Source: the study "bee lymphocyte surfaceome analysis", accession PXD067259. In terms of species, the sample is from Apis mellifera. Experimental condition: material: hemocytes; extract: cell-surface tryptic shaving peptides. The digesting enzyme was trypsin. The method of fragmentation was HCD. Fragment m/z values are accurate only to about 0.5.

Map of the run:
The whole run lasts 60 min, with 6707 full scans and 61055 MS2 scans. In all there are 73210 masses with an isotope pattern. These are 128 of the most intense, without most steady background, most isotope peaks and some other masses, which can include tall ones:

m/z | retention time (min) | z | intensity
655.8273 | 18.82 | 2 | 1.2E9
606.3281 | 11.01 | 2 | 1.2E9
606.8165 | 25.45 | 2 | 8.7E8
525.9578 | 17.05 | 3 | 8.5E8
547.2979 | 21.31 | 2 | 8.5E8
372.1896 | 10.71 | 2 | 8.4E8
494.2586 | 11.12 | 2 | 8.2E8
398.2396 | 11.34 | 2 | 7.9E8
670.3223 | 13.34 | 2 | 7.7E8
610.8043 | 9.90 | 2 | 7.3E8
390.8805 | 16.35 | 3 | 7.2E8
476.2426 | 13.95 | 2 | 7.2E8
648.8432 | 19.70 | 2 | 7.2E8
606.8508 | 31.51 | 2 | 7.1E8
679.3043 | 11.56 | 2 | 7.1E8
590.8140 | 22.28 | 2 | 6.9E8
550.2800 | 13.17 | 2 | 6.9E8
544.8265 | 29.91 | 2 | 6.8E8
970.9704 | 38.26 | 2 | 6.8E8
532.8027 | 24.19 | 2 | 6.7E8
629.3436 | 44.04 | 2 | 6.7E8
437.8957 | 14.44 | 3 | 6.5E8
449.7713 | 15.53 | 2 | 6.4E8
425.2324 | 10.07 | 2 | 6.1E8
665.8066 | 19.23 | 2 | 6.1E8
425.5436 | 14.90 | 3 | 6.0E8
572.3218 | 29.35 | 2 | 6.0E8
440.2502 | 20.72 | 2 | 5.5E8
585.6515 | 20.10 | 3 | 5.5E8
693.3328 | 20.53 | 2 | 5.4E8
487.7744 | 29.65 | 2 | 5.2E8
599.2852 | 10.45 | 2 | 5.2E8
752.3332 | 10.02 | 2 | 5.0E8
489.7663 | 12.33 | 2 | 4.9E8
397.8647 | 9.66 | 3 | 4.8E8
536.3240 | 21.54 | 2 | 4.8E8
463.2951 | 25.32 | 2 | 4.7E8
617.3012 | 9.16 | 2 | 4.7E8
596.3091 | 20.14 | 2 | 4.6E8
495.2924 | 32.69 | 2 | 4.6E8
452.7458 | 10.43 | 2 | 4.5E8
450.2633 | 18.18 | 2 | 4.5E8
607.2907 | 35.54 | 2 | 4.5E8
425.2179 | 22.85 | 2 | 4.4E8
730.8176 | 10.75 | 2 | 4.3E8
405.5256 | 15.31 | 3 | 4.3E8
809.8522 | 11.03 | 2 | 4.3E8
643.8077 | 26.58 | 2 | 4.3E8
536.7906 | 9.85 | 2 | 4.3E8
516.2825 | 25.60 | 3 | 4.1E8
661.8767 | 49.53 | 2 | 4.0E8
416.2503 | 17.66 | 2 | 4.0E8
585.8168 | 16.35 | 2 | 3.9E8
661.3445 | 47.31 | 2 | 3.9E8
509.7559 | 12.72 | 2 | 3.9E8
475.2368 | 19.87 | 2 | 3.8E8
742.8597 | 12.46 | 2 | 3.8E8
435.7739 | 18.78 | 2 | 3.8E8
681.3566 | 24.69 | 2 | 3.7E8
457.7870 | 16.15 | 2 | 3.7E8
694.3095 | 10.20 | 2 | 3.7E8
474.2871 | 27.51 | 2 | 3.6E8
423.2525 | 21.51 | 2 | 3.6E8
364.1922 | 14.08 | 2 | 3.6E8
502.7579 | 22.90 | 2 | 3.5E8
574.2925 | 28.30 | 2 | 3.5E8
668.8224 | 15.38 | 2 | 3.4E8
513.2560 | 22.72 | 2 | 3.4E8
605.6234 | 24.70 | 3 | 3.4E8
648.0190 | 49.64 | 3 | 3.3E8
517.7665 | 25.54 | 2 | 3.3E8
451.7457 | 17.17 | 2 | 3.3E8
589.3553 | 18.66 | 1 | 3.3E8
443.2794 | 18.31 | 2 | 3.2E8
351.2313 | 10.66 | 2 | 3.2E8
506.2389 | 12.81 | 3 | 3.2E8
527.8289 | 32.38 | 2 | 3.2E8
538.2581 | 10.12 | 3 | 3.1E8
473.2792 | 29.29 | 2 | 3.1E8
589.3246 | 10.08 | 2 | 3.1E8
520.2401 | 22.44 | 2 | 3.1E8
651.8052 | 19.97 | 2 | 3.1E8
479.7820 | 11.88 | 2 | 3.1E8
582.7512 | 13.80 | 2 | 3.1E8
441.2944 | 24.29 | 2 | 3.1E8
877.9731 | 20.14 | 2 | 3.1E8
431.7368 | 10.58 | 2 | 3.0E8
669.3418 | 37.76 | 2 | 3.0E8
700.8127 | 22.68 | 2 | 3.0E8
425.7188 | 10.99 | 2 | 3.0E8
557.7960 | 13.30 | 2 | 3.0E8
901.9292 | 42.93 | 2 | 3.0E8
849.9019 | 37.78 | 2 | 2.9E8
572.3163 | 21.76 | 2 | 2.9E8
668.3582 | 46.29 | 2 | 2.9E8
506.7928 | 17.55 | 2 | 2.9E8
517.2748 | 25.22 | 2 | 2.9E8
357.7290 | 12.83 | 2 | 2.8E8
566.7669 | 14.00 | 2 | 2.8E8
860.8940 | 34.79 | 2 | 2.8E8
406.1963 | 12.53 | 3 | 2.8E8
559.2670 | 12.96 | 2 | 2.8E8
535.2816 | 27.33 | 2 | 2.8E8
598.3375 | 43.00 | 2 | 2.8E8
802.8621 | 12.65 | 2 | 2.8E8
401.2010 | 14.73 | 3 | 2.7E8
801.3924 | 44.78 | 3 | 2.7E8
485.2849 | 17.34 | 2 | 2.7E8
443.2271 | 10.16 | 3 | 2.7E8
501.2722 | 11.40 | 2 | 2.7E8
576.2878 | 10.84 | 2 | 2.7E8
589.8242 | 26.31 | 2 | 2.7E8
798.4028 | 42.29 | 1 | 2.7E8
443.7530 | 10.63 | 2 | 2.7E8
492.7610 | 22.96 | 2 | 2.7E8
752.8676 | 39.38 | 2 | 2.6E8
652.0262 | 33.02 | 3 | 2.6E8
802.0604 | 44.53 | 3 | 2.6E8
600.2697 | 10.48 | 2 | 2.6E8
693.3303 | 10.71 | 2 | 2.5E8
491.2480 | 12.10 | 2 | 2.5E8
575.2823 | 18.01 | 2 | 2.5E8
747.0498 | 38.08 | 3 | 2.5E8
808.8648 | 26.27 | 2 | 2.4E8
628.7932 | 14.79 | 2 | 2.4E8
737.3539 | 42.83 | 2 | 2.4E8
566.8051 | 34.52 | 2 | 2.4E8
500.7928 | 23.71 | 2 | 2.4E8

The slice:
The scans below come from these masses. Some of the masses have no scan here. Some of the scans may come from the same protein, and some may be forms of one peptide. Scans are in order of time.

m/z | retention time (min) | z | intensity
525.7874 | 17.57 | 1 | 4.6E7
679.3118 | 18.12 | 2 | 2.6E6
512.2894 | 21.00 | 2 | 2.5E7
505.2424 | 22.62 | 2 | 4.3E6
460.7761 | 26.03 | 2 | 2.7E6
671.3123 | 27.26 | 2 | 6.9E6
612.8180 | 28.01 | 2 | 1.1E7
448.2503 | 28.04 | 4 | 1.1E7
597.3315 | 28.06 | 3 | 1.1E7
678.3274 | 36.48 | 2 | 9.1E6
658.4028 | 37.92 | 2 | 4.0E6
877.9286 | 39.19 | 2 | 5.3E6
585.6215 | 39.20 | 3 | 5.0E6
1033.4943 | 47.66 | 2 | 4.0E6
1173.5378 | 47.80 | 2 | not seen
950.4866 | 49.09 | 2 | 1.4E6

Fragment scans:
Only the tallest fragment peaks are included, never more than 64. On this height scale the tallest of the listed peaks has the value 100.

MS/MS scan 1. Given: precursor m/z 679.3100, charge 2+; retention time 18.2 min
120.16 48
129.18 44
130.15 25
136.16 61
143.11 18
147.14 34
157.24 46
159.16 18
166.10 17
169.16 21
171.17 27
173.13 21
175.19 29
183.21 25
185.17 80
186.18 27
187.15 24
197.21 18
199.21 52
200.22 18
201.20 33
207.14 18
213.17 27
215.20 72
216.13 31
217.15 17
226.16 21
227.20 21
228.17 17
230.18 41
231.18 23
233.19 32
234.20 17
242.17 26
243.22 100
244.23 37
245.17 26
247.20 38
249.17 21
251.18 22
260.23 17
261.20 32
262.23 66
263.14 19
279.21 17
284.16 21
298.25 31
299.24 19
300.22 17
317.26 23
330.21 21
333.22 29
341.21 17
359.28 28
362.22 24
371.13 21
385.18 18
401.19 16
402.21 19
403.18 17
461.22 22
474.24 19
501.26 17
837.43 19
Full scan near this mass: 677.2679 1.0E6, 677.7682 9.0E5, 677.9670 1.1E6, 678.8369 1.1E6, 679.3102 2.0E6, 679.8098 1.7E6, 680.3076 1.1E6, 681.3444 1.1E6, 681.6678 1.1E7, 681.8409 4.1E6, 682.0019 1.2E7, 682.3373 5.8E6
Labelled peaks:
ion	m/z
y1 +K	147.14
y2 +N	261.20
y4 +AE	461.22
y7 +TQM[+15.9949]	837.43
b2 +IE	243.22
y1-H2O	129.18
a2	215.20
immonium F	120.16
Sequence: IEMFTQM[+15.9949]AENK (confidence 98%)
Protein: UDP-glucose:glycoprotein glucosyltransferase isoform X1 (LOC412198, A0A7M7ISX2)

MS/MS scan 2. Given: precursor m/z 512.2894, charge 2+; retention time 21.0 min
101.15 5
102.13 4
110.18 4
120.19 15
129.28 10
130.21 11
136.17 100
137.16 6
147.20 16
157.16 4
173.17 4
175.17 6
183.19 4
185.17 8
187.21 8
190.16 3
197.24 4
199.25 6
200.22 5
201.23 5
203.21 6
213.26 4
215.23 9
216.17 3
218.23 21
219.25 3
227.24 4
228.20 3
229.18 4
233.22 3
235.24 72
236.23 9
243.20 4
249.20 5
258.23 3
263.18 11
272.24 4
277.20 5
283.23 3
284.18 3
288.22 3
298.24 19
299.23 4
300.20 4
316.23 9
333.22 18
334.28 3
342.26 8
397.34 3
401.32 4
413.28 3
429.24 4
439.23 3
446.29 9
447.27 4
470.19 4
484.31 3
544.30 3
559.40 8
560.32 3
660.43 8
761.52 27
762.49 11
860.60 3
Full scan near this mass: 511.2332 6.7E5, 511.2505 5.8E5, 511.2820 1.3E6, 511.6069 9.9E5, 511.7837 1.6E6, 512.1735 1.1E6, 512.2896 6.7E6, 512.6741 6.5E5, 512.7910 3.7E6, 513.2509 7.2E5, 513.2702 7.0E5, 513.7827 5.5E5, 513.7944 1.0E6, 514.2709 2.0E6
Labelled peaks:
ion	m/z
y1 +K	147.20
y2 +A	218.23
y3 +D	333.22
y4 +I	446.29
y5 +L	559.40
y6 +T	660.43
y7 +T	761.52
y8 +V	860.60
b2 +YV	263.18
y1-NH3	130.21
y2-NH3	201.23
y3-NH3	316.23
y4-NH3	429.24
a2	235.24
y7+i	762.49
Sequence: YVTTLIDAK (confidence 99%)
Protein: UDP-glucose:glycoprotein glucosyltransferase isoform X1 (LOC412198, A0A7M7ISX2)

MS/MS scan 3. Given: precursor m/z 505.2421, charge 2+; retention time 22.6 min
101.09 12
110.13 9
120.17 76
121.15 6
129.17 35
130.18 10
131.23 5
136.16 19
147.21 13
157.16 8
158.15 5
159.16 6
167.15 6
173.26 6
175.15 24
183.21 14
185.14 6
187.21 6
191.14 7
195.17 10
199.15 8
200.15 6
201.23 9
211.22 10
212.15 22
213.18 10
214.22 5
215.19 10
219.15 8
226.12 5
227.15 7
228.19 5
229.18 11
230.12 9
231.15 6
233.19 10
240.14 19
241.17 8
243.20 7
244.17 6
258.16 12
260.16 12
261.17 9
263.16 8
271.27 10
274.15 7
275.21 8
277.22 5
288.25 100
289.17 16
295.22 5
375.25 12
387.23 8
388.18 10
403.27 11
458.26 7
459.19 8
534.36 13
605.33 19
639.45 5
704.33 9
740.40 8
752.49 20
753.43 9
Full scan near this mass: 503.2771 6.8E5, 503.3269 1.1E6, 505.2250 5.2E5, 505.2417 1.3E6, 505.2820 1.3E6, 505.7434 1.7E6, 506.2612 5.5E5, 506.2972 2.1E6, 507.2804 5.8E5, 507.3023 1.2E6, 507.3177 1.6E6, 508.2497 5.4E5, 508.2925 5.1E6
Labelled peaks:
ion	m/z
y1 +R	175.15
y2 +I	288.25
y3 +D	403.27
y4 +M	534.36
y5 +A	605.33
y6 +F	752.49
b2 +QE	258.16
y1-H2O	157.16
b2-H2O	240.14
b3-H2O	387.23
b3-NH3	388.18
b4-H2O	458.26
b4-NH3	459.19
b6-H2O	704.33
a1	101.09
immonium F	120.17
y6+i	753.43
Sequence: QEFAMDIR (confidence 99%)
Protein: UDP-glucose:glycoprotein glucosyltransferase isoform X1 (LOC412198, A0A7M7ISX2)

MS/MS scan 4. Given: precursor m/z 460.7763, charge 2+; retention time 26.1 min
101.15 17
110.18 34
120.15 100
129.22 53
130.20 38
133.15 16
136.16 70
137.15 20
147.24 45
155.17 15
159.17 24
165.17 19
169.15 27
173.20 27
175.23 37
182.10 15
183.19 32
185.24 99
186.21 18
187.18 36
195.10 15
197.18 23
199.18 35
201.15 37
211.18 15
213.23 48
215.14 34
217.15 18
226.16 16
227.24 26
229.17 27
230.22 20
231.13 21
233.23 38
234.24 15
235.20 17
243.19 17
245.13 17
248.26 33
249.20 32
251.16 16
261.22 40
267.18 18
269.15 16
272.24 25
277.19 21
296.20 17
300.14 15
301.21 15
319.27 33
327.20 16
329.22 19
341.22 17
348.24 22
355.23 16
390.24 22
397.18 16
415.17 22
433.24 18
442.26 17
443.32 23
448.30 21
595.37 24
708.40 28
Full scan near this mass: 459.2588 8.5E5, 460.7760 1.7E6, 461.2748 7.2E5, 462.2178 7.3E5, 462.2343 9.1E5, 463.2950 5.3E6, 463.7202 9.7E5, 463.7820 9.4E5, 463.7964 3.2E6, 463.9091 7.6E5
Labelled peaks:
ion	m/z
y1 +K	147.24
y2 +T	248.26
y3 +A	319.27
y4 +E	448.30
y5 +F	595.37
y6 +L	708.40
b2 +VL	213.23
y1-H2O	129.22
y3-H2O	301.21
a2	185.24
immonium F	120.15
Sequence: VLLFEATK (confidence 99%)
Protein: Protein BCCIP homolog (LOC413674, A0A7M7LN92)

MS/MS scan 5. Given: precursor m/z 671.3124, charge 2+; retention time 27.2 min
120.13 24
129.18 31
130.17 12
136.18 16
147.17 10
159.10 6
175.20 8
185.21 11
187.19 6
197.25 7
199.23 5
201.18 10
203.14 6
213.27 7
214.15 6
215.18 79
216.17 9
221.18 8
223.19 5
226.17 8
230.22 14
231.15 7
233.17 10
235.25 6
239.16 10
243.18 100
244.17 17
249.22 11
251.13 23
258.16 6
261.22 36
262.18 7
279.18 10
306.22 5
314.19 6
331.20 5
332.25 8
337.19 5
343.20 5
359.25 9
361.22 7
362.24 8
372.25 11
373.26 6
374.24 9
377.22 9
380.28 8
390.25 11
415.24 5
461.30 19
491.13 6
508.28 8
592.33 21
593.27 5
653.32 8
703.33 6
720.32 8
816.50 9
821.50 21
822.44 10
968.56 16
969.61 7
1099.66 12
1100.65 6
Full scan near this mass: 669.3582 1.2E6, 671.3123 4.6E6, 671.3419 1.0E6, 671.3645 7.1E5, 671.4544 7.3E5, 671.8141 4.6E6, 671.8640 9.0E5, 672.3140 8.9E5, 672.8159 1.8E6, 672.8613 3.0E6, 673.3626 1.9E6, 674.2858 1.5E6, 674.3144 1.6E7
Relative to scan 1, the neutral mass is about 16.00 Da lighter. Recurring here: that scan's b2, y1, y2 and y4. Shifted by that mass: scan 1's y7 to 821.50.
Labelled peaks:
ion	m/z
y1 +K	147.17
y2 +N	261.22
y3 +E	390.25
y4 +A	461.30
y5 +M	592.33
y6 +Q	720.32
y7 +T	821.50
y8 +F	968.56
y9 +M	1099.66
b2 +IE	243.18
b3 +M	374.24
y1-H2O	129.18
y3-H2O	372.25
y6-NH3	703.33
b2-NH3	226.17
a2	215.18
immonium F	120.13
y5+i	593.27
y7+i	822.44
y8+i	969.61
y9+i	1100.65
Sequence: IEMFTQMAENK (confidence 99%)
Protein: UDP-glucose:glycoprotein glucosyltransferase isoform X1 (LOC412198, A0A7M7ISX2)

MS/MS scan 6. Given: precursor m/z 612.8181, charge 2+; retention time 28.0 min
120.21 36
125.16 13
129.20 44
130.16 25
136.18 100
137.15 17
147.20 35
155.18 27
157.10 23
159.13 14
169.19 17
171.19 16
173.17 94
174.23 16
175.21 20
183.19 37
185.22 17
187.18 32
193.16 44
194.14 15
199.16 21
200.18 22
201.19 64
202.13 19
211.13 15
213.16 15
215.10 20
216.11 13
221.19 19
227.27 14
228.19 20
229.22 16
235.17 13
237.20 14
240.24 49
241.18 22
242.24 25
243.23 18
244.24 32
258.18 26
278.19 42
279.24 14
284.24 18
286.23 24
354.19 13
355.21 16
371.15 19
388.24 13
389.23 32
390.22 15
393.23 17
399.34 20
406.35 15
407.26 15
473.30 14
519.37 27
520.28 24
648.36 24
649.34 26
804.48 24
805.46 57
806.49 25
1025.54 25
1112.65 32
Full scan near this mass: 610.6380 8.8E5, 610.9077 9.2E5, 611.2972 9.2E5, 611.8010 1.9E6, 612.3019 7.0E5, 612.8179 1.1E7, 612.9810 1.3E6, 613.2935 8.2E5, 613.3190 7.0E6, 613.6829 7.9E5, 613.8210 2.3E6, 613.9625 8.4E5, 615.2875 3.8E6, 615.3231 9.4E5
Labelled peaks:
ion	m/z
y1 +K	147.20
y2 +M	278.19
y3 +Q	406.35
y4 +L	519.37
y5 +E	648.36
y7 +GV	804.48
b2 +LS	201.19
b3 +G	258.18
y1-H2O	129.20
y3-H2O	388.24
y3-NH3	389.23
b2-H2O	183.19
b3-H2O	240.24
a2	173.17
a4	393.23
immonium Y	136.18
Sequence: LSGYGVELQMK (confidence 99%)
Protein: UDP-glucose:glycoprotein glucosyltransferase isoform X1 (LOC412198, A0A7M7ISX2)

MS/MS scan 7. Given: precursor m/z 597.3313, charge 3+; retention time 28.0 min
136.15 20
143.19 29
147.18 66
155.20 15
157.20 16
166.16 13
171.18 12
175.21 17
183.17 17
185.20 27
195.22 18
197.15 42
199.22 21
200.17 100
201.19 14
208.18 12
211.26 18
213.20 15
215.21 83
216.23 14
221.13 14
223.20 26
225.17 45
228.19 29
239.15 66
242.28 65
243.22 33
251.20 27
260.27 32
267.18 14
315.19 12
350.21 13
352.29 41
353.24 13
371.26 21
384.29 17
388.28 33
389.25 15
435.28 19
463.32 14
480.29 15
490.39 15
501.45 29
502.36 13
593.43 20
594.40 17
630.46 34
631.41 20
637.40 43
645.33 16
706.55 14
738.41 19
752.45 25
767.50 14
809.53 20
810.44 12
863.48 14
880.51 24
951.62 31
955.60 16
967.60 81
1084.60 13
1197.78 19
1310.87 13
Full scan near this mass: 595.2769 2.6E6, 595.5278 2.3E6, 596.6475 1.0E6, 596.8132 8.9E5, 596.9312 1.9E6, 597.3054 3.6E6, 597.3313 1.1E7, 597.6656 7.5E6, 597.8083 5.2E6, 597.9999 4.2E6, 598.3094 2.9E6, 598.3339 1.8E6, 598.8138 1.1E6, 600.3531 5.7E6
Labelled peaks:
ion	m/z
y1 +K	147.18
y2 +L	260.27
y3(2+) +A	166.16
y4 +G	388.28
y5 +I	501.45
y5(2+)	251.20
y6 +E	630.46
y7 +H	767.50
y7(2+)	384.29
y9 +TS	955.60
y10 +E	1084.60
y11 +L	1197.78
y12 +L	1310.87
b4	480.29
b5 +L	593.43
b6 +L	706.55
b11(2+)	645.33
y4-NH3	371.26
b2-NH3	225.17
b4-NH3	463.32
a3	315.19
b2 or y2-H2O	242.28
y5+i	502.36
Sequence: LQTHLLETSHEIGALK (confidence 99%)
Protein: UDP-glucose:glycoprotein glucosyltransferase isoform X1 (LOC412198, A0A7M7ISX2)

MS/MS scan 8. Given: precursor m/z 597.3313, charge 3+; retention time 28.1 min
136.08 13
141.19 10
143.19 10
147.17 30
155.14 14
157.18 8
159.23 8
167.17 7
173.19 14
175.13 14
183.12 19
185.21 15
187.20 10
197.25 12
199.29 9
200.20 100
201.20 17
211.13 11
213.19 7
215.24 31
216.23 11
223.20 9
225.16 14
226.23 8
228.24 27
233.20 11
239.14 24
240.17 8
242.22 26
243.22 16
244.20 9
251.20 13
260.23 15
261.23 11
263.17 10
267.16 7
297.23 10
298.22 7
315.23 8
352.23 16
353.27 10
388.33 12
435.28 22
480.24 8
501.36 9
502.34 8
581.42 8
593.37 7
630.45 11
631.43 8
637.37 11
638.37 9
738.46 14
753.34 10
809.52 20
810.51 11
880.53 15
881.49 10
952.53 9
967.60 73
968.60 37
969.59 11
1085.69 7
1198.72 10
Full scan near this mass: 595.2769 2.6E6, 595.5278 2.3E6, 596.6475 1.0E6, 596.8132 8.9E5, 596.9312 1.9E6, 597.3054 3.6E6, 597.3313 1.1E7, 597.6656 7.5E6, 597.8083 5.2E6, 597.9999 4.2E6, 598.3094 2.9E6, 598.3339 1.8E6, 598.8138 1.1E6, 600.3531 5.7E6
Same precursor as scan 7 and at about the same time. Recurring here: that scan's b4, b5, y1, y2, y4, y5, y5(2+) and y6.
Labelled peaks:
ion	m/z
y1 +K	147.17
y2 +L	260.23
y4 +GA	388.33
y5 +I	501.36
y5(2+)	251.20
y6 +E	630.45
b2 +LQ	242.22
b4 +TH	480.24
b5 +L	593.37
b5(2+)	297.23
b2-NH3	225.16
a3	315.23
Sequence: LQTHLLETSHEIGALK (confidence 99%)
Protein: UDP-glucose:glycoprotein glucosyltransferase isoform X1 (LOC412198, A0A7M7ISX2)

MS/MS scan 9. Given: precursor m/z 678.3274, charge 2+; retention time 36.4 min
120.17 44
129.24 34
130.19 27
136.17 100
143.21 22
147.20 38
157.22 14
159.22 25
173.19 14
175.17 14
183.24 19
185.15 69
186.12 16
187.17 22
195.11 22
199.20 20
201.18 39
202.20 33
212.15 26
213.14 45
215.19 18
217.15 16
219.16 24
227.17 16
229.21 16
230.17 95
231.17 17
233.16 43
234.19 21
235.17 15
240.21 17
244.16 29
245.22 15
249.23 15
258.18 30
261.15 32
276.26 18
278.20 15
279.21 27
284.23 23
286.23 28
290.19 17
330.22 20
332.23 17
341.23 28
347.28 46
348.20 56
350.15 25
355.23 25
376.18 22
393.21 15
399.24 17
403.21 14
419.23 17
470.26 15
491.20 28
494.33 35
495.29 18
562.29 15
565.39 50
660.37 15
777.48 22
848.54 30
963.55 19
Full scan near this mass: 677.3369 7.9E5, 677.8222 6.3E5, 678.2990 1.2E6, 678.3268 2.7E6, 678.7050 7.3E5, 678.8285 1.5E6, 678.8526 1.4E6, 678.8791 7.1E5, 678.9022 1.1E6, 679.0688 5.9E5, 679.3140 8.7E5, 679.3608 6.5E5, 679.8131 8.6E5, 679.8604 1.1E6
Labelled peaks:
ion	m/z
y1 +K	147.20
y2 +E	276.26
y3 +A	347.28
y4 +F	494.33
y5 +A	565.39
y7 +VI	777.48
y8 +A	848.54
y9 +D	963.55
b2 +DN	230.17
b3 +Y	393.21
y1-H2O	129.24
y2-H2O	258.18
y3-NH3	330.22
b2-H2O	212.15
b2-NH3	213.14
b3-NH3	376.18
b4-NH3	491.20
b5-NH3	562.29
b6-H2O	660.37
immonium F	120.17
immonium Y	136.17
Sequence: DNYDAVIAFAEK (confidence 99%)
Protein: UDP-glucose:glycoprotein glucosyltransferase isoform X1 (LOC412198, A0A7M7ISX2)

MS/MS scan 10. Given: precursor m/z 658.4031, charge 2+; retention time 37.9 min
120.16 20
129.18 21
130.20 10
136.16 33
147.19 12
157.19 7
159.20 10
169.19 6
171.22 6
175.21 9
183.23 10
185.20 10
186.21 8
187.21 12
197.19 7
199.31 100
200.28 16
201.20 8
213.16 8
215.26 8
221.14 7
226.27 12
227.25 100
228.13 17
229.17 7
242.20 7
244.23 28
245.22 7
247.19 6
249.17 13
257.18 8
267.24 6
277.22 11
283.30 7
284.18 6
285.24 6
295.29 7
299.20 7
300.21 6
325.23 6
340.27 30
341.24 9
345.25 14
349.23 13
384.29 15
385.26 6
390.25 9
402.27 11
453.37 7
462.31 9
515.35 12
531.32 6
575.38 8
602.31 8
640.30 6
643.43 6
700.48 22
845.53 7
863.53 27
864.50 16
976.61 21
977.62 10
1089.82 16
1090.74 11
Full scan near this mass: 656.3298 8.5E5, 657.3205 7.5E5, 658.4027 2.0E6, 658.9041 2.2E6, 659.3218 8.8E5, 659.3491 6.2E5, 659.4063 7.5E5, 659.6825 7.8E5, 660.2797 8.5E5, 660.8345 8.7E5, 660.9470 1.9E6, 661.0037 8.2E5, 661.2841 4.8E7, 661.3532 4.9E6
Labelled peaks:
ion	m/z
y1 +K	147.19
y2 +P	244.23
y3 +T	345.25
y4 +G	402.27
y5 +I	515.35
y6 +Q	643.43
y7 +G	700.48
y8 +Y	863.53
y9 +L	976.61
y10 +I	1089.82
b2 +II	227.25
b3 +I	340.27
b4 +L	453.37
y1-H2O	129.18
y2-H2O	226.27
y4-H2O	384.29
y8-H2O	845.53
a2	199.31
immonium Y	136.16
y8+i	864.50
y9+i	977.62
y10+i	1090.74
Sequence: IIILYGQIGTPK (confidence 99%)
Protein: UDP-glucose:glycoprotein glucosyltransferase isoform X1 (LOC412198, A0A7M7ISX2)

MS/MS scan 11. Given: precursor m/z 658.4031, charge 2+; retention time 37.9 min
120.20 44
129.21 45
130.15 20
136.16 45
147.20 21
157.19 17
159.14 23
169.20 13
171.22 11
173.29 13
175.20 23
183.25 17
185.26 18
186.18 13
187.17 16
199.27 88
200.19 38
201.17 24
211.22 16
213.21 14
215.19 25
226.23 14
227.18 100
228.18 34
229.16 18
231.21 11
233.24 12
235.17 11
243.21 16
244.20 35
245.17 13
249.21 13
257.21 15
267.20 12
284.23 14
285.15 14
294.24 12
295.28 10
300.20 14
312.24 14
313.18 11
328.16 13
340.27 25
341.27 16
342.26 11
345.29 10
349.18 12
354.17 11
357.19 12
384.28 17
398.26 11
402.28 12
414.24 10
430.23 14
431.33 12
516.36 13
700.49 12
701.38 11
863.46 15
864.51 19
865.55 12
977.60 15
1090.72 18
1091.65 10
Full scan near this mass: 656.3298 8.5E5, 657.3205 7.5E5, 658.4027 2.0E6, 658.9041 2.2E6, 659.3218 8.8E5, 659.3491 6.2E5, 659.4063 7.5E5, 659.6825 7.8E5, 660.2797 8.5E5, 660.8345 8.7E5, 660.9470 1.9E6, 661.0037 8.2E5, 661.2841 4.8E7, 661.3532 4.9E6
The same precursor as scan 10 and at about the same time. Recurring here: scan 10's b2, b3, y1, y2, y3, y4, y7 and y8.
Labelled peaks:
ion	m/z
y1 +K	147.20
y2 +P	244.20
y3 +T	345.29
y4 +G	402.28
y7 +GQI	700.49
y8 +Y	863.46
b2 +II	227.18
b3 +I	340.27
y1-H2O	129.21
y2-H2O	226.23
y3-NH3	328.16
y4-H2O	384.28
a2	199.27
a3	312.24
immonium Y	136.16
Sequence: IIILYGQIGTPK (confidence 99%)
Protein: UDP-glucose:glycoprotein glucosyltransferase isoform X1 (LOC412198, A0A7M7ISX2)

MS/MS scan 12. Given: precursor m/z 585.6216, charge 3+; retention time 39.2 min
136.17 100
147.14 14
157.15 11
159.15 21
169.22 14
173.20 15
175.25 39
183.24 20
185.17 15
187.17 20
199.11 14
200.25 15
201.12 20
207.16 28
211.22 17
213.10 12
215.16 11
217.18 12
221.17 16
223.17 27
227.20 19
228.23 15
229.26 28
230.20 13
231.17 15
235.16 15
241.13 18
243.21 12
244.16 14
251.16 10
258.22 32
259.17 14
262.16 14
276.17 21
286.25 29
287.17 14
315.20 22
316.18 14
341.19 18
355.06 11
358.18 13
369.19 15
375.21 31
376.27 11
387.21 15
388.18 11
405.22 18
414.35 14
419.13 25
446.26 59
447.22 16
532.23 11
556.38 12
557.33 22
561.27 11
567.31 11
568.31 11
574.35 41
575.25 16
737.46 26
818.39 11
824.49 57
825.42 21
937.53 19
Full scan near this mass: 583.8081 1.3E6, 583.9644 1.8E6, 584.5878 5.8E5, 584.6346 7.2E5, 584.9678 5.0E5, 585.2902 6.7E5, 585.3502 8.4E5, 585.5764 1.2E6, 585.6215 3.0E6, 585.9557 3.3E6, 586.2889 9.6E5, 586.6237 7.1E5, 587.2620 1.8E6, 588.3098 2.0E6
Labelled peaks:
ion	m/z
y1 +R	175.25
y3 +AE	375.21
y4 +A	446.26
y5 +Q	574.35
y6 +Y	737.46
y7 +S	824.49
y8 +L	937.53
b2 +VW	286.25
b3 +Q	414.35
b4 +F	561.27
b6 +QE	818.39
y1-H2O	157.15
y5-H2O	556.38
y5-NH3	557.33
a2	258.22
immonium Y	136.17
immonium W	159.15
y3+i	376.27
y4+i	447.22
y5+i	575.25
y7+i	825.42
Sequence: VWQFQELSYQAAER (confidence 99%)
Protein: UDP-glucose:glycoprotein glucosyltransferase isoform X1 (LOC412198, A0A7M7ISX2)

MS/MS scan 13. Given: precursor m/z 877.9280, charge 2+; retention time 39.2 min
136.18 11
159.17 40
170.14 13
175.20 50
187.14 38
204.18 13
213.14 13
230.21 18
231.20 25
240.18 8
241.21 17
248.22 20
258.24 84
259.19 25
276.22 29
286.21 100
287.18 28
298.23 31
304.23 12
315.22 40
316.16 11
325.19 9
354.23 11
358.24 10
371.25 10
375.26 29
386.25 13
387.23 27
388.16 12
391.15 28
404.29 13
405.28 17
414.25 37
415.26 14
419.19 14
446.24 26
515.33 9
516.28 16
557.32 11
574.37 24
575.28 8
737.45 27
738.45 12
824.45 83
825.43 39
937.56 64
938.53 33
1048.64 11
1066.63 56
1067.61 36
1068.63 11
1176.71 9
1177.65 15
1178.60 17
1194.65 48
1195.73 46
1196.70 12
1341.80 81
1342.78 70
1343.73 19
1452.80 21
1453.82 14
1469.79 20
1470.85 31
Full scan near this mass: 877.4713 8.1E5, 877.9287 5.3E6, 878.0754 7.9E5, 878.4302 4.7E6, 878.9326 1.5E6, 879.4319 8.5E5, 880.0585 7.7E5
The same neutral mass as scan 12, in a different charge state and at about the same time. The peaks in common include that scan's b3, y1, y3, y4, y5, y6, y7 and y8.
Labelled peaks:
ion	m/z
y1 +R	175.20
y2 +E	304.23
y3 +A	375.26
y4 +A	446.24
y5 +Q	574.37
y6 +Y	737.45
y7 +S	824.45
y8 +L	937.56
y9 +E	1066.63
y10 +Q	1194.65
y11 +F	1341.80
y12 +Q	1469.79
b2 +VW	286.21
b3 +Q	414.25
y3-NH3	358.24
y5-NH3	557.32
y9-H2O	1048.64
y10-H2O	1176.71
y10-NH3	1177.65
y12-NH3	1452.80
a2	258.24
a3	386.25
immonium Y	136.18
immonium W	159.17
b3+i	415.26
y5+i	575.28
y6+i	738.45
y7+i	825.43
y8+i	938.53
y9+i	1067.61
y11+i	1342.78
y12-NH3+i	1453.82
Sequence: VWQFQELSYQAAER (confidence 99%)
Protein: UDP-glucose:glycoprotein glucosyltransferase isoform X1 (LOC412198, A0A7M7ISX2)

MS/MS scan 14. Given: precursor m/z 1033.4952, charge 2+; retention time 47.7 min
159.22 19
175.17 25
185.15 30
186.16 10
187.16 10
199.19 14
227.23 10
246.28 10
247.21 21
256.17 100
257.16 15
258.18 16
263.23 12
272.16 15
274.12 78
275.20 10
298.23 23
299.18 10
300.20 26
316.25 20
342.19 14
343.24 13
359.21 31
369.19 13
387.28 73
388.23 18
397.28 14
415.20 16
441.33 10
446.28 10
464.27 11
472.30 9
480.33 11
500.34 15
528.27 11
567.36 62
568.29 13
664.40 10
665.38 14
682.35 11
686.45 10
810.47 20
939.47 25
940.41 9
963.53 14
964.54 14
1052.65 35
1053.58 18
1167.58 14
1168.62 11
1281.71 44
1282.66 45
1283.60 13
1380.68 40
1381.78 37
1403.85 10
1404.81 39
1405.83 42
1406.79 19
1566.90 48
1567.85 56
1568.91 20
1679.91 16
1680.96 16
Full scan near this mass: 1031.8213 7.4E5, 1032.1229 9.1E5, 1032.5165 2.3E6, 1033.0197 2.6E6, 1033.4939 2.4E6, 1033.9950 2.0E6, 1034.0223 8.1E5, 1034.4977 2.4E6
Labelled peaks:
ion	m/z
y2 +AR	246.28
y4 +AY	480.33
y5 +S	567.36
y6 +D	682.35
y7 +Q	810.47
y8 +E	939.47
y9 +I	1052.65
y10 +D	1167.58
y11 +N	1281.71
y12 +V	1380.68
y13 +W	1566.90
y14 +I	1679.91
b3 +DSA	274.12
b4 +I	387.28
b5 +I	500.34
b6 +W	686.45
y6-H2O	664.40
y6-NH3	665.38
b2-H2O	185.15
b3-H2O	256.17
b4-H2O	369.19
a4	359.21
a5	472.30
y1 or a2	175.17
immonium W	159.22
b4+i	388.23
y5+i	568.29
y8+i	940.41
y9+i	1053.58
y10+i	1168.62
y12+i	1381.78
y13+i	1567.85
y14+i	1680.96
Sequence: DSAIIWVNDIEQDSAYAR (confidence 99%)
Protein: UDP-glucose:glycoprotein glucosyltransferase isoform X1 (LOC412198, A0A7M7ISX2)

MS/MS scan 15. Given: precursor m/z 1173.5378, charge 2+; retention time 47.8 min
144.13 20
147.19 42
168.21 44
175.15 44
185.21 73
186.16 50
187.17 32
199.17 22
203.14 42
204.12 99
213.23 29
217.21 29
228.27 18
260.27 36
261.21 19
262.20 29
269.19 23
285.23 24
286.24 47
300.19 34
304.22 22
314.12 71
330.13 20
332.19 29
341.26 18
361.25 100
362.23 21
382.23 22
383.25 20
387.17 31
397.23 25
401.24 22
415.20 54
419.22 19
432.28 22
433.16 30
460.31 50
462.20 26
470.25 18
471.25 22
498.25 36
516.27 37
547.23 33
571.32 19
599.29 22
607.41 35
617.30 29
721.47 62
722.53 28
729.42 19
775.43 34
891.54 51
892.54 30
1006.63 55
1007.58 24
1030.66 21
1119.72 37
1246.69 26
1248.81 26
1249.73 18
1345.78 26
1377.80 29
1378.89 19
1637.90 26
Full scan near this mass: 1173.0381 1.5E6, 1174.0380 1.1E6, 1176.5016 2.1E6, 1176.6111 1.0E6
Labelled peaks:
ion	m/z
y1 +K	147.19
y2 +L	260.27
y3 +T	361.25
y4 +V	460.31
y5 +F	607.41
y6 +N	721.47
y8 +GI	891.54
y9 +D	1006.63
y10 +I	1119.72
y11 +E	1248.81
y12 +E	1377.80
b2 +DS	203.14
b3 +E	332.19
b4 +T	433.16
b2-H2O	185.21
b3-H2O	314.12
b4-H2O	415.20
b5-H2O	516.27
b6-H2O	617.30
a2	175.15
a3	304.22
y3+i	362.23
y6+i	722.53
y8+i	892.54
y11+i	1249.73
y12+i	1378.89
Sequence: DSETTTDSMEEIDGINFVTLK via the M+1 peak (confidence 99%)
Protein: UDP-glucose:glycoprotein glucosyltransferase isoform X1 (LOC412198, A0A7M7ISX2)

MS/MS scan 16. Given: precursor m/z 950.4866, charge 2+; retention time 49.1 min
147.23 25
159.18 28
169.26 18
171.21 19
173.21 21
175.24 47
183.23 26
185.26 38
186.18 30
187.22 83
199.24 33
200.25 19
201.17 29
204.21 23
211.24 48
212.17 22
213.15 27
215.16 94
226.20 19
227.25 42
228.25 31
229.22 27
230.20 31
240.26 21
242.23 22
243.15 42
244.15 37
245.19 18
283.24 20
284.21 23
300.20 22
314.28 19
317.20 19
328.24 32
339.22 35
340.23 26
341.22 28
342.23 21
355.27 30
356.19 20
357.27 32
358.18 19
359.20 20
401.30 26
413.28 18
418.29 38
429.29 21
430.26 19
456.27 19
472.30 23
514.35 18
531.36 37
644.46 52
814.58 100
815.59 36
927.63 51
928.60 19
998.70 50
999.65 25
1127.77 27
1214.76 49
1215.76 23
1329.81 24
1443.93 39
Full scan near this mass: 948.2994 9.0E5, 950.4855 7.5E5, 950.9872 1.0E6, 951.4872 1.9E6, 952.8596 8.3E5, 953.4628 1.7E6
Labelled peaks:
ion	m/z
y1 +R	175.24
y3 +NE	418.29
y4 +I	531.36
y5 +L	644.46
y7 +GL	814.58
y8 +L	927.63
y9 +A	998.70
y10 +E	1127.77
y11 +S	1214.76
y12 +D	1329.81
y13 +N	1443.93
b2 +DV	215.16
b3 +L	328.24
y3-NH3	401.30
y4-NH3	514.35
a2	187.22
a3	300.20
a4	429.29
y7+i	815.59
y8+i	928.60
y9+i	999.65
y11+i	1215.76
Sequence: DVLENDSEALGLLINER (confidence 99%)
Protein: Protein BCCIP homolog (LOC413674, A0A7M7LN92)

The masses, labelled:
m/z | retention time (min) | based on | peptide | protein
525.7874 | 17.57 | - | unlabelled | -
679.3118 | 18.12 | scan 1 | IEMFTQM[+15.9949]AENK | UDP-glucose:glycoprotein glucosyltransferase isoform X1 (A0A7M7ISX2)
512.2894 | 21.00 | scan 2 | YVTTLIDAK | UDP-glucose:glycoprotein glucosyltransferase isoform X1 (A0A7M7ISX2)
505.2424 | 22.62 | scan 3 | QEFAMDIR | UDP-glucose:glycoprotein glucosyltransferase isoform X1 (A0A7M7ISX2)
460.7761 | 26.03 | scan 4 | VLLFEATK | Protein BCCIP homolog (A0A7M7LN92)
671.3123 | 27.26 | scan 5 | IEMFTQMAENK | UDP-glucose:glycoprotein glucosyltransferase isoform X1 (A0A7M7ISX2)
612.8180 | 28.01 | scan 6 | LSGYGVELQMK | UDP-glucose:glycoprotein glucosyltransferase isoform X1 (A0A7M7ISX2)
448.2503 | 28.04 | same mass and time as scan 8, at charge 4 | LQTHLLETSHEIGALK | UDP-glucose:glycoprotein glucosyltransferase isoform X1 (A0A7M7ISX2)
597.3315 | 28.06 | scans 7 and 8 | LQTHLLETSHEIGALK | UDP-glucose:glycoprotein glucosyltransferase isoform X1 (A0A7M7ISX2)
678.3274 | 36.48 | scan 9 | DNYDAVIAFAEK | UDP-glucose:glycoprotein glucosyltransferase isoform X1 (A0A7M7ISX2)
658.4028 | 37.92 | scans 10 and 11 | IIILYGQIGTPK | UDP-glucose:glycoprotein glucosyltransferase isoform X1 (A0A7M7ISX2)
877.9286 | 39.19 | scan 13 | VWQFQELSYQAAER | UDP-glucose:glycoprotein glucosyltransferase isoform X1 (A0A7M7ISX2)
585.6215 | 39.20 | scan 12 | VWQFQELSYQAAER | UDP-glucose:glycoprotein glucosyltransferase isoform X1 (A0A7M7ISX2)
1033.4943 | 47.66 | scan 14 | DSAIIWVNDIEQDSAYAR | UDP-glucose:glycoprotein glucosyltransferase isoform X1 (A0A7M7ISX2)
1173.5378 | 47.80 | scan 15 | DSETTTDSMEEIDGINFVTLK via the M+1 peak | UDP-glucose:glycoprotein glucosyltransferase isoform X1 (A0A7M7ISX2)
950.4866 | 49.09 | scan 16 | DVLENDSEALGLLINER | Protein BCCIP homolog (A0A7M7LN92)

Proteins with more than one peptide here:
- Scans 1, 2, 3, 5, 6, 7, 8, 9, 10, 11, 12, 13, 14 and 15: 10 peptides of UDP-glucose:glycoprotein glucosyltransferase isoform X1 (LOC412198, A0A7M7ISX2). These scans cover residues 73-81, 122-133, 156-166, 220-231, 266-276, 295-315, 328-357 and 473-498 of its 1563 residues.
- Scans 4 and 16: 2 peptides of Protein BCCIP homolog (LOC413674, A0A7M7LN92). These scans cover residues 157-173 and 286-293 of its 306 residues.